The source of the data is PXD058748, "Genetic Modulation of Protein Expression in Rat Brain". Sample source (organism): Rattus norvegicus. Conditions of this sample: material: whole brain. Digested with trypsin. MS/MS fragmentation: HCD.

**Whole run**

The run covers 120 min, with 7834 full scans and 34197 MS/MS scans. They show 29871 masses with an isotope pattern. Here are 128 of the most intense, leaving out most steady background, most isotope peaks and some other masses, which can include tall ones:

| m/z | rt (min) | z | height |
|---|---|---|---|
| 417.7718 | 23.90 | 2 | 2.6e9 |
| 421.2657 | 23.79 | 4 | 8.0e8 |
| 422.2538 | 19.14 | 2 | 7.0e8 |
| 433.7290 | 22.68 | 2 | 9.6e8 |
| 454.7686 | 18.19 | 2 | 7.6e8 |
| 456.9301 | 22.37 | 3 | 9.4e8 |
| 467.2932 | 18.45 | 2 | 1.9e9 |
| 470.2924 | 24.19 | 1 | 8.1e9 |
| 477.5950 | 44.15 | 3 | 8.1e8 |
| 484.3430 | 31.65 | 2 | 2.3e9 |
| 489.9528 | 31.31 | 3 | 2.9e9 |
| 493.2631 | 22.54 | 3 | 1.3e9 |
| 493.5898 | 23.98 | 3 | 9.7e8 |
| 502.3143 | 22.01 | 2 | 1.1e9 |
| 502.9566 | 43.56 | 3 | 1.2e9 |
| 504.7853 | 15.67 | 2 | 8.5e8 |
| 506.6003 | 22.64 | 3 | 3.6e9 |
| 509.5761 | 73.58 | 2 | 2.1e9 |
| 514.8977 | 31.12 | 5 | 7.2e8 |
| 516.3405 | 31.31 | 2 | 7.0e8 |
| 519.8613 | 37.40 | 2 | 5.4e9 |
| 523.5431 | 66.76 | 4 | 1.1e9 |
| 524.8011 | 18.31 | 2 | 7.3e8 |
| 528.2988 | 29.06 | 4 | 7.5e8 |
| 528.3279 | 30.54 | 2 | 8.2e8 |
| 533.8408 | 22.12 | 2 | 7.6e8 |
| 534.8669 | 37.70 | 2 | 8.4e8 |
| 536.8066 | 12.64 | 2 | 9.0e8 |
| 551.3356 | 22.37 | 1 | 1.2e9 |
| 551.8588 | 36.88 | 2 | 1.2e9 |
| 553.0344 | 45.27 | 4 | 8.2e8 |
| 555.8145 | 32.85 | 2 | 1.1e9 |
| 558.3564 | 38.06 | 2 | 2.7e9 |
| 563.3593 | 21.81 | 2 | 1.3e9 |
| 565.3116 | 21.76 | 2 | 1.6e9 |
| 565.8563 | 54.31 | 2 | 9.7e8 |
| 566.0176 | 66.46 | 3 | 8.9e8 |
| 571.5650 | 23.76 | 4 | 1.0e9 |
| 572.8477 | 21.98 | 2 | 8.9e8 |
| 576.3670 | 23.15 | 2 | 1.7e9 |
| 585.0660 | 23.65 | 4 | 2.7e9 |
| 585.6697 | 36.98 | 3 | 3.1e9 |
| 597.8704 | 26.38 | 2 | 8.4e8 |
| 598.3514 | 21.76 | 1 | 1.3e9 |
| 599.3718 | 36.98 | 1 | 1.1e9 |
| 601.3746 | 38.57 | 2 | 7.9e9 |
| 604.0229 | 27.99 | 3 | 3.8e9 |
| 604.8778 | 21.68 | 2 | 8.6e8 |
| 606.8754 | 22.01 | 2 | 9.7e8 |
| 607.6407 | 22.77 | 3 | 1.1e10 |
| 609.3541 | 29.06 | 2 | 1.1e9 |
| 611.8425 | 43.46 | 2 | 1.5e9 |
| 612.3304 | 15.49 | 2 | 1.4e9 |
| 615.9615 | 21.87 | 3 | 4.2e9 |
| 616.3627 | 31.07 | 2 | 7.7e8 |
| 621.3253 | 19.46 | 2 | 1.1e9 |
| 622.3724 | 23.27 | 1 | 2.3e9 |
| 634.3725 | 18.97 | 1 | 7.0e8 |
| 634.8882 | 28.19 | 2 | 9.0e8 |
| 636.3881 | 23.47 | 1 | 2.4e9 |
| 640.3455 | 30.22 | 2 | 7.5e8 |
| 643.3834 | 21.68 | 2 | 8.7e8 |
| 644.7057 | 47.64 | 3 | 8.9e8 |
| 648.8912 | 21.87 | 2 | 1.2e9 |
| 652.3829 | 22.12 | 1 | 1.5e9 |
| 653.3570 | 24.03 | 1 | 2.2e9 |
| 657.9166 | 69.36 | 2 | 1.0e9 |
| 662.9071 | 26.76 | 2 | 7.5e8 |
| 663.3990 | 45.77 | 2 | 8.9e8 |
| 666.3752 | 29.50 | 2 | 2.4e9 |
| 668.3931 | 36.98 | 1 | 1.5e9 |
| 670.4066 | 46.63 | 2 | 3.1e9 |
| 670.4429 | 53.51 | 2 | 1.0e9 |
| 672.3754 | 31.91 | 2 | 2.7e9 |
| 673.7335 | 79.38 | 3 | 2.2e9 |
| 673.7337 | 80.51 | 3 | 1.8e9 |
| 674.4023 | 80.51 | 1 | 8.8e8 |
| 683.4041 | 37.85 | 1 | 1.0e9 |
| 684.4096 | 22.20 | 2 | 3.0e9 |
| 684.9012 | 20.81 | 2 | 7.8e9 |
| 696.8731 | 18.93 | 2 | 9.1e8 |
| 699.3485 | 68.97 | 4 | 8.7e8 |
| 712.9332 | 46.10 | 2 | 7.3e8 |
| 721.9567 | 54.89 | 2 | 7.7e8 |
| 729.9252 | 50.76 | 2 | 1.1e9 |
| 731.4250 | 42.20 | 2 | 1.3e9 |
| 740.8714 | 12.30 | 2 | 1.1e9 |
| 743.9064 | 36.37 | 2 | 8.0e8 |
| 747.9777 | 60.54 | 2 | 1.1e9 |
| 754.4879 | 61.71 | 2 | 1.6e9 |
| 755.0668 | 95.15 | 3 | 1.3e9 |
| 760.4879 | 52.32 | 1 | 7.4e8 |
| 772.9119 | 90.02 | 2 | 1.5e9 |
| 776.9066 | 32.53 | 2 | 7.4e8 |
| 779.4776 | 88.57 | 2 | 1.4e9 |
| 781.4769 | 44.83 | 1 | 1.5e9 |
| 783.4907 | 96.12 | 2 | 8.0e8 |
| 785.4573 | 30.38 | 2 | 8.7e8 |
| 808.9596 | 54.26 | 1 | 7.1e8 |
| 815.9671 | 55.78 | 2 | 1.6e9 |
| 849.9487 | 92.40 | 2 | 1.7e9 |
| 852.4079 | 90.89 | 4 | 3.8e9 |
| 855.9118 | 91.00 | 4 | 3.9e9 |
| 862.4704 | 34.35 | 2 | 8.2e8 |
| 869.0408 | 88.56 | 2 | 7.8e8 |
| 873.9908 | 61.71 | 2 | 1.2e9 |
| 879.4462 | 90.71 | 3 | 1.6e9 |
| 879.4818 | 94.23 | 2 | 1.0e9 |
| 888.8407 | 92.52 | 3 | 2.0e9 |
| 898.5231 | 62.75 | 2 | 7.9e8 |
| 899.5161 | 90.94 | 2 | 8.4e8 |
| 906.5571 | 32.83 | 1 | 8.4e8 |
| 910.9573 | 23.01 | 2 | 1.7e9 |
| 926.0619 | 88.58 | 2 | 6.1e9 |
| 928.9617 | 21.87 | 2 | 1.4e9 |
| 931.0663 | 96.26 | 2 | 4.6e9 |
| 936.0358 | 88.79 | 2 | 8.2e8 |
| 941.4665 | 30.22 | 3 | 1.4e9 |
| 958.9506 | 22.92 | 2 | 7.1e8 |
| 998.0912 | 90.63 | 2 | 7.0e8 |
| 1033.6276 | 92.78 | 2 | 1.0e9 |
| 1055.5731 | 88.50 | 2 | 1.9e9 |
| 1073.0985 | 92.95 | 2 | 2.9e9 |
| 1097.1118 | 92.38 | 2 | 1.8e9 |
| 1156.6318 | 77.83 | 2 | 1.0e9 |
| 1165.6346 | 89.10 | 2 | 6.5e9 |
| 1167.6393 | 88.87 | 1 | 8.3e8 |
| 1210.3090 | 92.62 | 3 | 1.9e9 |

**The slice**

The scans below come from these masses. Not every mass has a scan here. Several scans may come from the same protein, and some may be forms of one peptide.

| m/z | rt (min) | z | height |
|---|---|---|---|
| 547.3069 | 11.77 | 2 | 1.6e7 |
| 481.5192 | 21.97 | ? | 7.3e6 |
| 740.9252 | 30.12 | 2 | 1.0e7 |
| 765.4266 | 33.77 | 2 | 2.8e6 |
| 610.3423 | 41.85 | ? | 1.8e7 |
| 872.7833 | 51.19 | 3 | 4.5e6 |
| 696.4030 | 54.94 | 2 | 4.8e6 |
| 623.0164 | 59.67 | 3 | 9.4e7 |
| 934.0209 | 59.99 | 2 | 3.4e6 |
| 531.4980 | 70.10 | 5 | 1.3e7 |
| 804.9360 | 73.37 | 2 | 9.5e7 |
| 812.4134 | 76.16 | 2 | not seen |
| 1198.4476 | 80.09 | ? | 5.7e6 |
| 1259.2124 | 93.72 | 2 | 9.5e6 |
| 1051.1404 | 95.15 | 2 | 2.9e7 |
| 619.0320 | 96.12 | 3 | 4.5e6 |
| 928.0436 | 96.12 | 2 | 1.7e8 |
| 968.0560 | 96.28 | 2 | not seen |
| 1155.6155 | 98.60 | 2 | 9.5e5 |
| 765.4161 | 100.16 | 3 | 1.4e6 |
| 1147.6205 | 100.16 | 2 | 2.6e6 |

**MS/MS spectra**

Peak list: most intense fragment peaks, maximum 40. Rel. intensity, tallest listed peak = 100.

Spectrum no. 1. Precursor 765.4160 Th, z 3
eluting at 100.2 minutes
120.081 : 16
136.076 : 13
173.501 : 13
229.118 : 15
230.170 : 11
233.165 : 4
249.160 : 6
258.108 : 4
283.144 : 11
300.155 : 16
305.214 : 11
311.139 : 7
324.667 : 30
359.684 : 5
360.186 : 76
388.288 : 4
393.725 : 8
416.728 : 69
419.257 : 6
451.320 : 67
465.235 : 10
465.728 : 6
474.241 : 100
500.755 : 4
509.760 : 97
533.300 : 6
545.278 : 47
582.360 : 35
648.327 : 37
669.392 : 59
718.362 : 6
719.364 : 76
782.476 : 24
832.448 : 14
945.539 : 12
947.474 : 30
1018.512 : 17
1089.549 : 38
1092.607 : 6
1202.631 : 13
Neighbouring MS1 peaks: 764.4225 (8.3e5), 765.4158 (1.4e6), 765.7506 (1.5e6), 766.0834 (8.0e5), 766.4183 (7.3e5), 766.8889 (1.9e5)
Peak annotations: 451.320 -> y1 +K(tmtpro); 582.360 -> y2 +M; 669.392 -> y3 +S; 782.476 -> y4 +L; 945.539 -> y5 +Y; 1092.607 -> y6 +F; 419.257 -> b1 +(tmtpro)-N; 533.300 -> b2 +N; 648.327 -> b3 +D; 719.364 -> b4 +A; 832.448 -> b5 +L; 947.474 -> b6 +D; 1018.512 -> b7 +A; 1089.549 -> b8 +A; 1202.631 -> b9 +L; 229.118 -> internal-LD; 258.108 -> internal-DAA; 283.144 -> internal-FY-CO; 300.155 -> internal-DAL; 311.139 -> internal-FY; 120.081 -> F immonium; 136.076 -> Y immonium; 305.214 -> intact tag
Best match: (tmtpro)-NNDALDAALFYLSMK(tmtpro) (99%)
Source protein: Dmx-like 2 (Dmxl2, F1M3W5)

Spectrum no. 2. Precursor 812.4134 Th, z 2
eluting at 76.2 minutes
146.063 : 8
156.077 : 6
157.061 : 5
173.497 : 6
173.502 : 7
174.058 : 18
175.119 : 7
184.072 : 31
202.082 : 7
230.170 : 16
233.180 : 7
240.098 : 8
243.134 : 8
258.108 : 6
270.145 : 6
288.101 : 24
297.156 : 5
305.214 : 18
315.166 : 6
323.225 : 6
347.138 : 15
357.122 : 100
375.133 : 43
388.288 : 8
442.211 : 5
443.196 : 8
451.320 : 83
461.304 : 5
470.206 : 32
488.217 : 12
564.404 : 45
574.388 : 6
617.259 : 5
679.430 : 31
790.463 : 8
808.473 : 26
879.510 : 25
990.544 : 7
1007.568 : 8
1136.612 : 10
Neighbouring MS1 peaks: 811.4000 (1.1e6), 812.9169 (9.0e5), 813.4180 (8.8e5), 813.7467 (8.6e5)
Peak annotations: 451.320 -> y1 +K(tmtpro); 564.404 -> y2 +L; 679.430 -> y3 +D; 808.473 -> y4 +E; 879.510 -> y5 +A; 1007.568 -> y6 +Q; 1136.612 -> y7 +E; 174.058 -> b1 +(ac)-M; 288.101 -> b2 +N; 375.133 -> b3 +S; 488.217 -> b4 +L; 617.259 -> b5 +E; 790.463 -> y4-H2O; 990.544 -> y6-NH3; 357.122 -> b3-H2O; 470.206 -> b4-H2O; 146.063 -> a1; 347.138 -> a3; 184.072 -> internal-NS-H2O; 202.082 -> internal-NS; 240.098 -> internal-EQ-H2O; 243.134 -> internal-LE; 258.108 -> internal-EQ; 297.156 -> internal-NSL-H2O; 315.166 -> internal-NSL; 305.214 -> intact tag
Best match: (ac)-MNSLEQAEDLK(tmtpro) (99%)
Source protein: Nuclear envelope phosphatase-regulatory subunit 1 (RGD1308816_predicted, A6KDA6)

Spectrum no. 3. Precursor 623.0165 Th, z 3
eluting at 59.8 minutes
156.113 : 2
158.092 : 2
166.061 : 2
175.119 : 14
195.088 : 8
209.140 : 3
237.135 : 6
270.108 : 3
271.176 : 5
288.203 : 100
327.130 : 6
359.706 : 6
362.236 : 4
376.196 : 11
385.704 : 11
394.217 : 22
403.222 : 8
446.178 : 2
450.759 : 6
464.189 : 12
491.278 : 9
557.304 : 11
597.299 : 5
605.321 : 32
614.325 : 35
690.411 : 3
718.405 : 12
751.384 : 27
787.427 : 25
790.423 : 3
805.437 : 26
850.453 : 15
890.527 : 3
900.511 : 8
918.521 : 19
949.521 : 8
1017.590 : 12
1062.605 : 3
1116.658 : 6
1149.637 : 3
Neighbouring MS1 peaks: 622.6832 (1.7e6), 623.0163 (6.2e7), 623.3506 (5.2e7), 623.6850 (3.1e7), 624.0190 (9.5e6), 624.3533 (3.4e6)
Peak annotations: 175.119 -> y1 +R; 288.203 -> y2 +I; 557.304 -> y5 +PGD; 614.325 -> y6 +G; 751.384 -> y7 +H; 376.196 -> y7^2+; 850.453 -> y8 +V; 949.521 -> y9 +V; 1062.605 -> y10 +L; 1149.637 -> y11 +S; 362.236 -> b1 +(tmtpro)-G; 491.278 -> b2 +E; 605.321 -> b3 +N; 718.405 -> b4 +L; 805.437 -> b5 +S; 918.521 -> b6 +L; 1017.590 -> b7 +V; 1116.658 -> b8 +V; 790.423 -> b13^2+; 158.092 -> y1-NH3; 271.176 -> y2-NH3; 597.299 -> y6-NH3; 787.427 -> b5-H2O; 900.511 -> b6-H2O; 690.411 -> a4; 890.527 -> a6; 195.088 -> internal-HG; 209.140 -> internal-VH-CO; 237.135 -> internal-VH; 270.108 -> internal-PGD; 327.130 -> internal-GPGD
Best match: (tmtpro)-GENLSLVVHGPGDIR (99%)
Source protein: Sorbitol dehydrogenase (Sord, P27867)

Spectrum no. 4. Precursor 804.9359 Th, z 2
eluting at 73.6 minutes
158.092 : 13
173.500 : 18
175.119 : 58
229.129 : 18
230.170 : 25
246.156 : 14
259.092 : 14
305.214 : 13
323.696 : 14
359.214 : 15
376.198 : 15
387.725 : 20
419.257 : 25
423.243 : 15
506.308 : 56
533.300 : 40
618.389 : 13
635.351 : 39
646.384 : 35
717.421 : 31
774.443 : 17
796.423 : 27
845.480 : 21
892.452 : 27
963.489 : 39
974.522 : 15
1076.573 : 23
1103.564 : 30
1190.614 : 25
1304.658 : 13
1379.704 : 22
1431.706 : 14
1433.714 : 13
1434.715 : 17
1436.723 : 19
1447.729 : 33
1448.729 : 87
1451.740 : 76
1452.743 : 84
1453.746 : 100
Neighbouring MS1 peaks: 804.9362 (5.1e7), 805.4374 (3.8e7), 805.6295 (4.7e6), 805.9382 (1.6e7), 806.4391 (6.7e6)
Peak annotations: 175.119 -> y1 +R; 246.156 -> y2 +A; 506.308 -> y4 +LF; 635.351 -> y5 +E; 892.452 -> y8 +GAE; 963.489 -> y9 +A; 1076.573 -> y10 +L; 1190.614 -> y11 +N; 419.257 -> b1 +(tmtpro)-N; 533.300 -> b2 +N; 646.384 -> b3 +L; 717.421 -> b4 +A; 774.443 -> b5 +G; 845.480 -> b6 +A; 974.522 -> b7 +E; 1103.564 -> b8 +E; 158.092 -> y1-NH3; 229.129 -> y2-NH3; 376.198 -> y3-NH3; 618.389 -> a3; 796.423 -> precursor-NH3^2+; 259.092 -> internal-EE; 305.214 -> intact tag
Best match: (tmtpro)-NNLAGAEELFAR (99%)
Source protein: Clathrin heavy chain 1 (Cltc, P11442)

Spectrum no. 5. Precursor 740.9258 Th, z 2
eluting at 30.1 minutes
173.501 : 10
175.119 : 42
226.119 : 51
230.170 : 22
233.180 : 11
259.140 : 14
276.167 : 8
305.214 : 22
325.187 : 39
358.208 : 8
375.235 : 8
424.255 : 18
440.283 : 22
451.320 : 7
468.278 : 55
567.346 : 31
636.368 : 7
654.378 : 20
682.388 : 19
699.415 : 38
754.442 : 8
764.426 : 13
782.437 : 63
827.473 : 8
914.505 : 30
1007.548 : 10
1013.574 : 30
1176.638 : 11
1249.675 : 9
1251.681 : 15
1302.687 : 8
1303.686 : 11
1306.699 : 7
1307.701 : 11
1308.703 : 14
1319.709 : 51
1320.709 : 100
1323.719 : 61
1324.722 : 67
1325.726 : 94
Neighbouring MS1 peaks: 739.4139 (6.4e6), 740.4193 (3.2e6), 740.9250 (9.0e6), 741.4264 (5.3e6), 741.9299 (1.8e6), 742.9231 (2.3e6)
Peak annotations: 175.119 -> y1 +R; 276.167 -> y2 +T; 375.235 -> y3 +V; 699.415 -> y6 +PQV; 827.473 -> y7 +Q; 914.505 -> y8 +S; 1013.574 -> y9 +V; 468.278 -> b1 +(tmtpro)-Y; 567.346 -> b2 +V; 654.378 -> b3 +S; 782.437 -> b4 +Q; 1007.548 -> b6 +PQ; 259.140 -> y2-NH3; 358.208 -> y3-NH3; 682.388 -> y6-NH3; 636.368 -> b3-H2O; 764.426 -> b4-H2O; 440.283 -> a1; 754.442 -> a4; 325.187 -> internal-PQV; 424.255 -> internal-PQVV; 305.214 -> intact tag
Best match: (tmtpro)-YVSQPQVVTR (99%)
Source protein: Synaptogyrin-2 (Syngr2, O54980)

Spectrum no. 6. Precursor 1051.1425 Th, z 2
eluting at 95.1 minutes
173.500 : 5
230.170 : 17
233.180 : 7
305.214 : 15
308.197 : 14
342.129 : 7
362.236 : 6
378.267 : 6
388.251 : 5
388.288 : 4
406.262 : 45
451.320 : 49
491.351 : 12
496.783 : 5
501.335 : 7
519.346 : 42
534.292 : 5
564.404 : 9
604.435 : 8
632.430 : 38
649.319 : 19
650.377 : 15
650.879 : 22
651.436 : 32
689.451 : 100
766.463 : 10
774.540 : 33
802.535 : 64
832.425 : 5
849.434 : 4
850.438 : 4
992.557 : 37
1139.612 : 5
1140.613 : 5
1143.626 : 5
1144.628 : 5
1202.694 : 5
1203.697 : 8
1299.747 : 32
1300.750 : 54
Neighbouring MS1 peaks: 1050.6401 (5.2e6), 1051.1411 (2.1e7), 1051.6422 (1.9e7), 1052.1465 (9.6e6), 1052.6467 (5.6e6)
Peak annotations: 451.320 -> y1 +K(tmtpro); 564.404 -> y2 +I; 651.436 -> y3 +S; 766.463 -> y4 +D; 992.557 -> y6 +PE; 1202.694 -> y8 +PL; 1299.747 -> y9 +P; 650.377 -> y9^2+; 406.262 -> b1 +(tmtpro)-T; 519.346 -> b2 +L; 632.430 -> b3 +L; 689.451 -> b4 +G; 802.535 -> b5 +L; 501.335 -> b2-H2O; 378.267 -> a1; 491.351 -> a2; 604.435 -> a3; 774.540 -> a5; 308.197 -> internal-LPP; 342.129 -> internal-PED; 534.292 -> internal-PPLPE; 649.319 -> internal-PPLPED; 305.214 -> intact tag; 650.879 -> y9^2+ isotope
Best match: (tmtpro)-TLLGLPPLPEDSIK(tmtpro) (99%)
Source protein: Striatin-interacting protein 1 (Strip1, G3V8E2)

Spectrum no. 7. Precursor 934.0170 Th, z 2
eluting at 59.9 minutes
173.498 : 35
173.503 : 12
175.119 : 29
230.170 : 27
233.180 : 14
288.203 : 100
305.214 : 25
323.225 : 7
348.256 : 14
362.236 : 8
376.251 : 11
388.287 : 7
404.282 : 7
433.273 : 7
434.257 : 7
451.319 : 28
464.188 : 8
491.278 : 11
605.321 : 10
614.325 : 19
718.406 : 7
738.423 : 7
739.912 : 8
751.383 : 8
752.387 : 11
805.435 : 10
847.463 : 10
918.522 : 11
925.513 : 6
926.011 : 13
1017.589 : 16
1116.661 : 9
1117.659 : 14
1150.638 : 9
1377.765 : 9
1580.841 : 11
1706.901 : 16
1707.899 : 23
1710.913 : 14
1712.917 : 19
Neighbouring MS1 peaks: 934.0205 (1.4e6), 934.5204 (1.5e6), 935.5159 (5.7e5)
Same neutral mass as scan 3, at another charge and at about the same time. The peaks in common include scan 3's b5, b6, b7, b8, y1, y2, y6 and y7.
Peak annotations: 175.119 -> y1 +R; 288.203 -> y2 +I; 614.325 -> y6; 751.383 -> y7 +H; 362.236 -> b1 +(tmtpro)-G; 491.278 -> b2 +E; 605.321 -> b3 +N; 718.406 -> b4 +L; 805.435 -> b5 +S; 918.522 -> b6 +L; 1017.589 -> b7 +V; 1116.661 -> b8 +V; 925.513 -> precursor-NH3^2+; 305.214 -> intact tag; 926.011 -> precursor-NH3^2+ isotope
Best match: (tmtpro)-GENLSLVVHGPGDIR (99%)
Source protein: Sorbitol dehydrogenase (Sord, P27867)

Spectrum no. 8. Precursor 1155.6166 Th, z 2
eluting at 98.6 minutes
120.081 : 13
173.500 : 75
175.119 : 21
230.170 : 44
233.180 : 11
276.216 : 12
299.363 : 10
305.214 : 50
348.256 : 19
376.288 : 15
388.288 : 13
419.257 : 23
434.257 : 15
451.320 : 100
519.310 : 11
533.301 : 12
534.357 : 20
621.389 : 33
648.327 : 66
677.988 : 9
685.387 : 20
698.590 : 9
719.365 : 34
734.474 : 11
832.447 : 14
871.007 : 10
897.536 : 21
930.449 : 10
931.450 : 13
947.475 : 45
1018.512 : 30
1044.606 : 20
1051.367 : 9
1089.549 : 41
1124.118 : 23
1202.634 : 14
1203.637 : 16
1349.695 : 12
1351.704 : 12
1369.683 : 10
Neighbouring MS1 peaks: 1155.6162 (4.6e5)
Relative to scan 1, this peptide measures about 15.99 Da heavier. Recurring here: that scan's b3, b4, b5, b6, b7, b8, b9 and y1. Moved by the same mass: that scan's y3 to 685.387.
Peak annotations: 451.320 -> y1 +K(tmtpro); 685.387 -> y3 +SM(ox); 419.257 -> b1 +(tmtpro)-N; 533.301 -> b2 +N; 648.327 -> b3 +D; 719.365 -> b4 +A; 832.447 -> b5 +L; 947.475 -> b6 +D; 1018.512 -> b7 +A; 1089.549 -> b8 +A; 1202.634 -> b9 +L; 1349.695 -> b10 +F; 534.357 -> y2-CH4SO; 621.389 -> y3-CH4SO; 734.474 -> y4-CH4SO; 897.536 -> y5-CH4SO; 1044.606 -> y6-CH4SO; 930.449 -> b6-NH3; 120.081 -> F immonium; 305.214 -> intact tag; 1203.637 -> b9 isotope
Best match: (tmtpro)-NNDALDAALFYLSM(ox)K(tmtpro) (99%)
Source protein: Dmx-like 2 (Dmxl2, F1M3W5)

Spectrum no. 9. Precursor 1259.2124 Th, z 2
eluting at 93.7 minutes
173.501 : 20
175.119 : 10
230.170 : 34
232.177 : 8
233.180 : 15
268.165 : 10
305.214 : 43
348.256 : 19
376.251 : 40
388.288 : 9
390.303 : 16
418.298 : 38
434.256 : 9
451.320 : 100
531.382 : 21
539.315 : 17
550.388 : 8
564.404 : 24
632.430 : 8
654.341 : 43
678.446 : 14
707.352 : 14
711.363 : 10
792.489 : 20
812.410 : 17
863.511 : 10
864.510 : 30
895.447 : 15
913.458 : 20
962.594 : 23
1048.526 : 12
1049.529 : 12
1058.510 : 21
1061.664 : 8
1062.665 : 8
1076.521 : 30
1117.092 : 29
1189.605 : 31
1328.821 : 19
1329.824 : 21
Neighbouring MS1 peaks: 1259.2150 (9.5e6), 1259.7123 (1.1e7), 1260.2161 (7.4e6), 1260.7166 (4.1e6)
Peak annotations: 451.320 -> y1 +K(tmtpro); 564.404 -> y2 +I; 678.446 -> y3 +N; 792.489 -> y4 +N; 962.594 -> y6 +GL; 1061.664 -> y7 +V; 1328.821 -> y10 +PGI; 376.251 -> b1 +(tmtpro)-A; 539.315 -> b2 +Y; 654.341 -> b3 +D; 711.363 -> b4 +G; 812.410 -> b5 +T; 913.458 -> b6 +T; 1076.521 -> b7 +Y; 1189.605 -> b8 +L; 895.447 -> b6-H2O; 1058.510 -> b7-H2O; 348.256 -> a1; 1048.526 -> a7; 268.165 -> internal-LPG; 305.214 -> intact tag; 1049.529 -> a7 isotope; 1062.665 -> y7 isotope; 1329.824 -> y10 isotope
Best match: (tmtpro)-AYDGTTYLPGIVGLNNIK(tmtpro) (99%)
Source protein: Ubiquitin carboxyl-terminal hydrolase 39 (Usp39, A6IAA2)

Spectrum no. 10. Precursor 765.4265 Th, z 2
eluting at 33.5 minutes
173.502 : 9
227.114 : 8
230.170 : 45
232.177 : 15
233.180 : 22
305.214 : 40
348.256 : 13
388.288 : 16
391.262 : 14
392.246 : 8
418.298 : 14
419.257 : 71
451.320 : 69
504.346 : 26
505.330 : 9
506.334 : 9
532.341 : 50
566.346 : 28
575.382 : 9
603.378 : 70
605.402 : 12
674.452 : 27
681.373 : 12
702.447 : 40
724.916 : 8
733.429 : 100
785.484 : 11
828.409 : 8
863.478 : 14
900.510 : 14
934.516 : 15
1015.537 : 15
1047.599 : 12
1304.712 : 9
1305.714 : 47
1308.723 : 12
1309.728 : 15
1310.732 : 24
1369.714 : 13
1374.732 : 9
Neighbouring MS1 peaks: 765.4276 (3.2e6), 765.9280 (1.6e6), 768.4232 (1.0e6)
Peak annotations: 451.320 -> y1 +K(tmtpro); 566.346 -> y2 +D; 681.373 -> y3 +D; 828.409 -> y4 +M(ox); 419.257 -> b1 +(tmtpro)-N; 532.341 -> b2 +L; 603.378 -> b3 +A; 702.447 -> b4 +V; 863.478 -> y5-CH4SO; 934.516 -> y6-CH4SO; 1047.599 -> y7-CH4SO; 785.484 -> b5-CH4SO; 900.510 -> b6-CH4SO; 1015.537 -> b7-CH4SO; 391.262 -> a1; 504.346 -> a2; 575.382 -> a3; 674.452 -> a4; 733.429 -> precursor-CH4SO^2+; 305.214 -> intact tag
Best match: (tmtpro)-NLAVM(ox)DDK(tmtpro) (99%)
Source protein: Spectrin alpha chain, erythrocytic 1 (Spta1, D4A678)

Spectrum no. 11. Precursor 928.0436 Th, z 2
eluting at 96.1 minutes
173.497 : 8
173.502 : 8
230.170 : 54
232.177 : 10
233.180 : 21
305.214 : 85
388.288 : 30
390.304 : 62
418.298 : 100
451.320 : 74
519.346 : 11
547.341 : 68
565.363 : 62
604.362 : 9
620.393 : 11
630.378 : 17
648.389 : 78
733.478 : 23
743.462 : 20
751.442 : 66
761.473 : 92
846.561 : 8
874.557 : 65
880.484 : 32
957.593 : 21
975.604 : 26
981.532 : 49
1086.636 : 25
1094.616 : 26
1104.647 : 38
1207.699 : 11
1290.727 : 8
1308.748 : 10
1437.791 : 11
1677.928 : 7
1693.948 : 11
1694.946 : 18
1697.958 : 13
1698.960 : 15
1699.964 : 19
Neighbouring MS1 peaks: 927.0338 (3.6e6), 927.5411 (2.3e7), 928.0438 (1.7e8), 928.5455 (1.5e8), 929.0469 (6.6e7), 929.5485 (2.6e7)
Peak annotations: 451.320 -> y1 +K(tmtpro); 565.363 -> y2 +N; 751.442 -> y3 +W; 880.484 -> y4 +E; 981.532 -> y5 +T; 1094.616 -> y6 +L; 1207.699 -> y7 +L; 1308.748 -> y8 +T; 1437.791 -> y9 +E; 418.298 -> b1 +(tmtpro)-I; 547.341 -> b2 +E; 648.389 -> b3 +T; 761.473 -> b4 +L; 874.557 -> b5 +L; 975.604 -> b6 +T; 1104.647 -> b7 +E; 1290.727 -> b8 +W; 630.378 -> b3-H2O; 743.462 -> b4-H2O; 957.593 -> b6-H2O; 1086.636 -> b7-H2O; 390.304 -> a1; 519.346 -> a2; 620.393 -> a3; 733.478 -> a4; 846.561 -> a5; 305.214 -> intact tag
Best match: (tmtpro)-IETLLTEWNK(tmtpro) (99%)
Source protein: Dmx-like 2 (Dmxl2, F1M3W5)

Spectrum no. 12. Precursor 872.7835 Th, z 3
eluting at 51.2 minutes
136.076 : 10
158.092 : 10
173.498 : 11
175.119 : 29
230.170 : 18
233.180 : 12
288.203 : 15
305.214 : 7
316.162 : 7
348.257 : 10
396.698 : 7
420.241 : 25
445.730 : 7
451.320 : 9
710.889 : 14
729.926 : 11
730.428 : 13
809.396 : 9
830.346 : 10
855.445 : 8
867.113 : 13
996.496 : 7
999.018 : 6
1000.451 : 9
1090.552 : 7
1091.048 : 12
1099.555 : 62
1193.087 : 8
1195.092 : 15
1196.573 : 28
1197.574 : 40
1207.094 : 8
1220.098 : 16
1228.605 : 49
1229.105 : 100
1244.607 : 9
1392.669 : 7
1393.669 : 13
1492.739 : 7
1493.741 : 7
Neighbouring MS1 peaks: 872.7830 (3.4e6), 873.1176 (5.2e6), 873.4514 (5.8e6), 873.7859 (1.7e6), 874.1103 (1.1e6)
Peak annotations: 175.119 -> y1 +R; 830.346 -> y7; 1000.451 -> y9 +AV; 1196.573 -> y11 +PV; 420.241 -> b1 +(tmtpro)-D; 809.396 -> b5; 710.889 -> b11^2+; 158.092 -> y1-NH3; 316.162 -> y3-NH3; 1392.669 -> y13-NH3; 867.113 -> precursor-NH3^3+; 136.076 -> Y immonium; 305.214 -> intact tag; 1197.574 -> y11 isotope
Best match: (tmtpro)-DNSSTVSIVGRPVAVSC(cam)SYTGR (90%)
Source protein: Dmx-like 2 (Dmxl2, F1M3W5)

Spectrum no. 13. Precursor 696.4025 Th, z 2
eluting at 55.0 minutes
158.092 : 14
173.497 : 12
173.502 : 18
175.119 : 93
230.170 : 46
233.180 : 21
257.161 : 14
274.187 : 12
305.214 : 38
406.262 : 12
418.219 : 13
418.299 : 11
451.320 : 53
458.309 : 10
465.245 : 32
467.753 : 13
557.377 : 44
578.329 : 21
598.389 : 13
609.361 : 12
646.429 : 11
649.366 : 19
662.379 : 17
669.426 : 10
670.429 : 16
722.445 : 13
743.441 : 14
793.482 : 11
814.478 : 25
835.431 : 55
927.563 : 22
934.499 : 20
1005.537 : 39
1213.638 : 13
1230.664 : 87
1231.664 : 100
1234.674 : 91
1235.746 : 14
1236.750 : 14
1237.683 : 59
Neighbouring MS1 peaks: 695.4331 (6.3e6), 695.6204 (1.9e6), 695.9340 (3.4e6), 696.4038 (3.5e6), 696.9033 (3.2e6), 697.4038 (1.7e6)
Peak annotations: 175.119 -> y1 +R; 274.187 -> y2 +V; 458.309 -> y4 +AI; 557.377 -> y5 +V; 743.441 -> y7 +GE; 814.478 -> y8 +A; 927.563 -> y9 +I; 465.245 -> b1 +(tmtpro)-C(cam); 578.329 -> b2 +I; 649.366 -> b3 +A; 835.431 -> b5 +GE; 934.499 -> b6 +V; 1005.537 -> b7 +A; 158.092 -> y1-NH3; 257.161 -> y2-NH3; 305.214 -> intact tag
Best match: (tmtpro)-C(cam)IAGEVAIVR (99%)
Source protein: Dmx-like 2 (Dmxl2, F1M3W5)

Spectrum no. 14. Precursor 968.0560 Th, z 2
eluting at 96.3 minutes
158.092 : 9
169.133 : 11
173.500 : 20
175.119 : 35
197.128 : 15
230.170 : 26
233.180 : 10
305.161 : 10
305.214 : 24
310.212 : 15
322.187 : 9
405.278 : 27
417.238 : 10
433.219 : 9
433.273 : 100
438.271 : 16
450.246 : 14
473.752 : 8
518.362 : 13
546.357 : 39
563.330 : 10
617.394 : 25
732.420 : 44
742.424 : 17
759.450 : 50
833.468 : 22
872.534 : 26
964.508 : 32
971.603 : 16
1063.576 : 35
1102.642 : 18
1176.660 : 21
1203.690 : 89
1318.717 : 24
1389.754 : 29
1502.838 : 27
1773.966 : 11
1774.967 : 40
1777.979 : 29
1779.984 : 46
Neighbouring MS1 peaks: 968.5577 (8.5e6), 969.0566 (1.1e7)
Peak annotations: 175.119 -> y1 +R; 322.187 -> y2 +F; 450.246 -> y3 +Q; 563.330 -> y4 +I; 759.450 -> y6 +PV; 872.534 -> y7 +L; 971.603 -> y8 +V; 1102.642 -> y9 +M; 1203.690 -> y10 +T; 1318.717 -> y11 +D; 1389.754 -> y12 +A; 1502.838 -> y13 +L; 433.273 -> b1 +(tmtpro)-Q; 546.357 -> b2 +L; 617.394 -> b3 +A; 732.420 -> b4 +D; 833.468 -> b5 +T; 964.508 -> b6 +M; 1063.576 -> b7 +V; 1176.660 -> b8 +L; 158.092 -> y1-NH3; 305.161 -> y2-NH3; 433.219 -> y3-NH3; 742.424 -> y6-NH3; 405.278 -> a1; 518.362 -> a2; 169.133 -> internal-PV-CO; 197.128 -> internal-PV; 310.212 -> internal-VLP; 438.271 -> internal-PVIQ; 305.214 -> intact tag
Best match: (tmtpro)-QLADTMVLPVIQFR (99%)
Source protein: DCC-interacting protein 13-beta (Appl2, B4F779)

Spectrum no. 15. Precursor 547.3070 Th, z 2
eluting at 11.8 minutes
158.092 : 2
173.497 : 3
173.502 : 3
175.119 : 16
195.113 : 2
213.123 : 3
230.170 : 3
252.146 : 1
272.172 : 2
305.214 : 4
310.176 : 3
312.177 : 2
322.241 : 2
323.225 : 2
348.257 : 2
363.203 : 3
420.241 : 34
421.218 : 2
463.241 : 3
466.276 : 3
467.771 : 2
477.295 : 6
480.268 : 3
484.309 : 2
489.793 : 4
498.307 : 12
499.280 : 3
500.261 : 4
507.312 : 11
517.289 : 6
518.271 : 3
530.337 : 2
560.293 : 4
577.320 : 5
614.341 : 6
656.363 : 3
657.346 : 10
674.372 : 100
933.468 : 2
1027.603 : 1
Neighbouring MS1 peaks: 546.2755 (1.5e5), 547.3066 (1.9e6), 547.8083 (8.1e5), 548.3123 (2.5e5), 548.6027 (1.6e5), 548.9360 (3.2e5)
Peak annotations: 175.119 -> y1 +R; 312.177 -> y2 +H; 480.268 -> y4 +PA; 577.320 -> y5 +P; 674.372 -> y6 +P; 420.241 -> b1 +(tmtpro)-D; 517.289 -> b2 +P; 614.341 -> b3 +P; 158.092 -> y1-NH3; 463.241 -> y4-NH3; 560.293 -> y5-NH3; 657.346 -> y6-NH3; 499.280 -> b2-H2O; 195.113 -> internal-PP; 363.203 -> internal-PPPA; 500.261 -> internal-PPPAH; 305.214 -> intact tag
Best match: (tmtpro)-DPPPAHR (70%)
Source protein: Mitochondrial carrier homolog 1 (Mtch1, B0BN30), if the peptide is right

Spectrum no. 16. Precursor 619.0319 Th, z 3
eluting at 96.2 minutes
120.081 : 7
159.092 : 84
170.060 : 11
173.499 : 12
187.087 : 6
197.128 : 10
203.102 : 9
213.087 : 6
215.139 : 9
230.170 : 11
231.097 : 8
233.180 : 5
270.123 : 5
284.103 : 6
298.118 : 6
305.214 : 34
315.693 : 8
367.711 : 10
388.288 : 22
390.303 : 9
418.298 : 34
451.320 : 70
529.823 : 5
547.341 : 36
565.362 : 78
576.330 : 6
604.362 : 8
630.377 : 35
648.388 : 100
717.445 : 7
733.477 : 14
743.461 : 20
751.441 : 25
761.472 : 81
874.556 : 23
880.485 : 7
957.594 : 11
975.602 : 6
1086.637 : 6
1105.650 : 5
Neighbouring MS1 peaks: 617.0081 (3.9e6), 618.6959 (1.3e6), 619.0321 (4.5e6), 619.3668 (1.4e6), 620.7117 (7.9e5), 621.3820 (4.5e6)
Same neutral mass as scan 11, at another charge and at about the same time. Shared peaks include scan 11's b3, b4, b5, b6, y1, y2, y3 and y4.
Peak annotations: 451.320 -> y1 +K(tmtpro); 565.362 -> y2 +N; 751.441 -> y3 +W; 880.485 -> y4 +E; 418.298 -> b1 +(tmtpro)-I; 547.341 -> b2 +E; 648.388 -> b3 +T; 761.472 -> b4 +L; 874.556 -> b5 +L; 975.602 -> b6 +T; 367.711 -> y3-NH3^2+; 630.377 -> b3-H2O; 743.461 -> b4-H2O; 957.594 -> b6-H2O; 1086.637 -> b7-H2O; 390.303 -> a1; 733.477 -> a4; 197.128 -> internal-TL-H2O; 203.102 -> internal-ET-CO; 213.087 -> internal-ET-H2O; 215.139 -> internal-TL; 231.097 -> internal-ET; 159.092 -> W immonium; 305.214 -> intact tag
Best match: (tmtpro)-IETLLTEWNK(tmtpro) (99%)
Source protein: Dmx-like 2 (Dmxl2, F1M3W5)

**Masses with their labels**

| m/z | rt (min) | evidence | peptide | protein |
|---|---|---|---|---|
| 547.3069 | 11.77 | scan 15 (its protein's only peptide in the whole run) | (tmtpro)-DPPPAHR (uncertain) | Mtch1, if the peptide is right (rests on one peptide) |
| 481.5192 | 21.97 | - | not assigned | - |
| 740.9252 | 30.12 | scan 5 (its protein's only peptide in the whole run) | (tmtpro)-YVSQPQVVTR | Syngr2 (rests on one peptide) |
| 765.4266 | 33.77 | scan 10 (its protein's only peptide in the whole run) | (tmtpro)-NLAVM(ox)DDK(tmtpro) | Spta1 (rests on one peptide) |
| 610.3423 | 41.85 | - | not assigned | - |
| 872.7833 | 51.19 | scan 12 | (tmtpro)-DNSSTVSIVGRPVAVSC(cam)SYTGR | Dmxl2 |
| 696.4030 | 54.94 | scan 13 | (tmtpro)-C(cam)IAGEVAIVR | Dmxl2 |
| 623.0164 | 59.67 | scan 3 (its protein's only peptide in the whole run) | (tmtpro)-GENLSLVVHGPGDIR | Sord (rests on one peptide) |
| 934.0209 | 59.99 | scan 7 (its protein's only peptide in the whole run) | (tmtpro)-GENLSLVVHGPGDIR | Sord (rests on one peptide) |
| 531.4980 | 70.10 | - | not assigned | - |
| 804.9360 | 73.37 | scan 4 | (tmtpro)-NNLAGAEELFAR | Cltc |
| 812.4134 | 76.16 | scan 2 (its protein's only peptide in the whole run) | (ac)-MNSLEQAEDLK(tmtpro) | Nuclear envelope phosphatase-regulatory subunit 1 (A6KDA6) (rests on one peptide) |
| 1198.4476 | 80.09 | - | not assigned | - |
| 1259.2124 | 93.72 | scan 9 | (tmtpro)-AYDGTTYLPGIVGLNNIK(tmtpro) | Usp39 |
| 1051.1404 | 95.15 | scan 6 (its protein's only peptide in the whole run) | (tmtpro)-TLLGLPPLPEDSIK(tmtpro) | Strip1 (rests on one peptide) |
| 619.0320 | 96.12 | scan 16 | (tmtpro)-IETLLTEWNK(tmtpro) | Dmxl2 |
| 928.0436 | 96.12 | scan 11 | (tmtpro)-IETLLTEWNK(tmtpro) | Dmxl2 |
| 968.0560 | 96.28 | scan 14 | (tmtpro)-QLADTMVLPVIQFR | Appl2 |
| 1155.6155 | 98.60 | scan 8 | (tmtpro)-NNDALDAALFYLSM(ox)K(tmtpro) | Dmxl2 |
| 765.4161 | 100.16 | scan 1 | (tmtpro)-NNDALDAALFYLSMK(tmtpro) | Dmxl2 |
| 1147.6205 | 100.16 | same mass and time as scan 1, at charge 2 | (tmtpro)-NNDALDAALFYLSMK(tmtpro) | Dmxl2 |

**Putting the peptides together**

- Scans 1, 8, 11, 12, 13 and 16: 4 peptides of Dmx-like 2 (Dmxl2, F1M3W5). These scans cover residues 495-504, 1062-1083, 1375-1384 and 1661-1675 of its 3056 residues.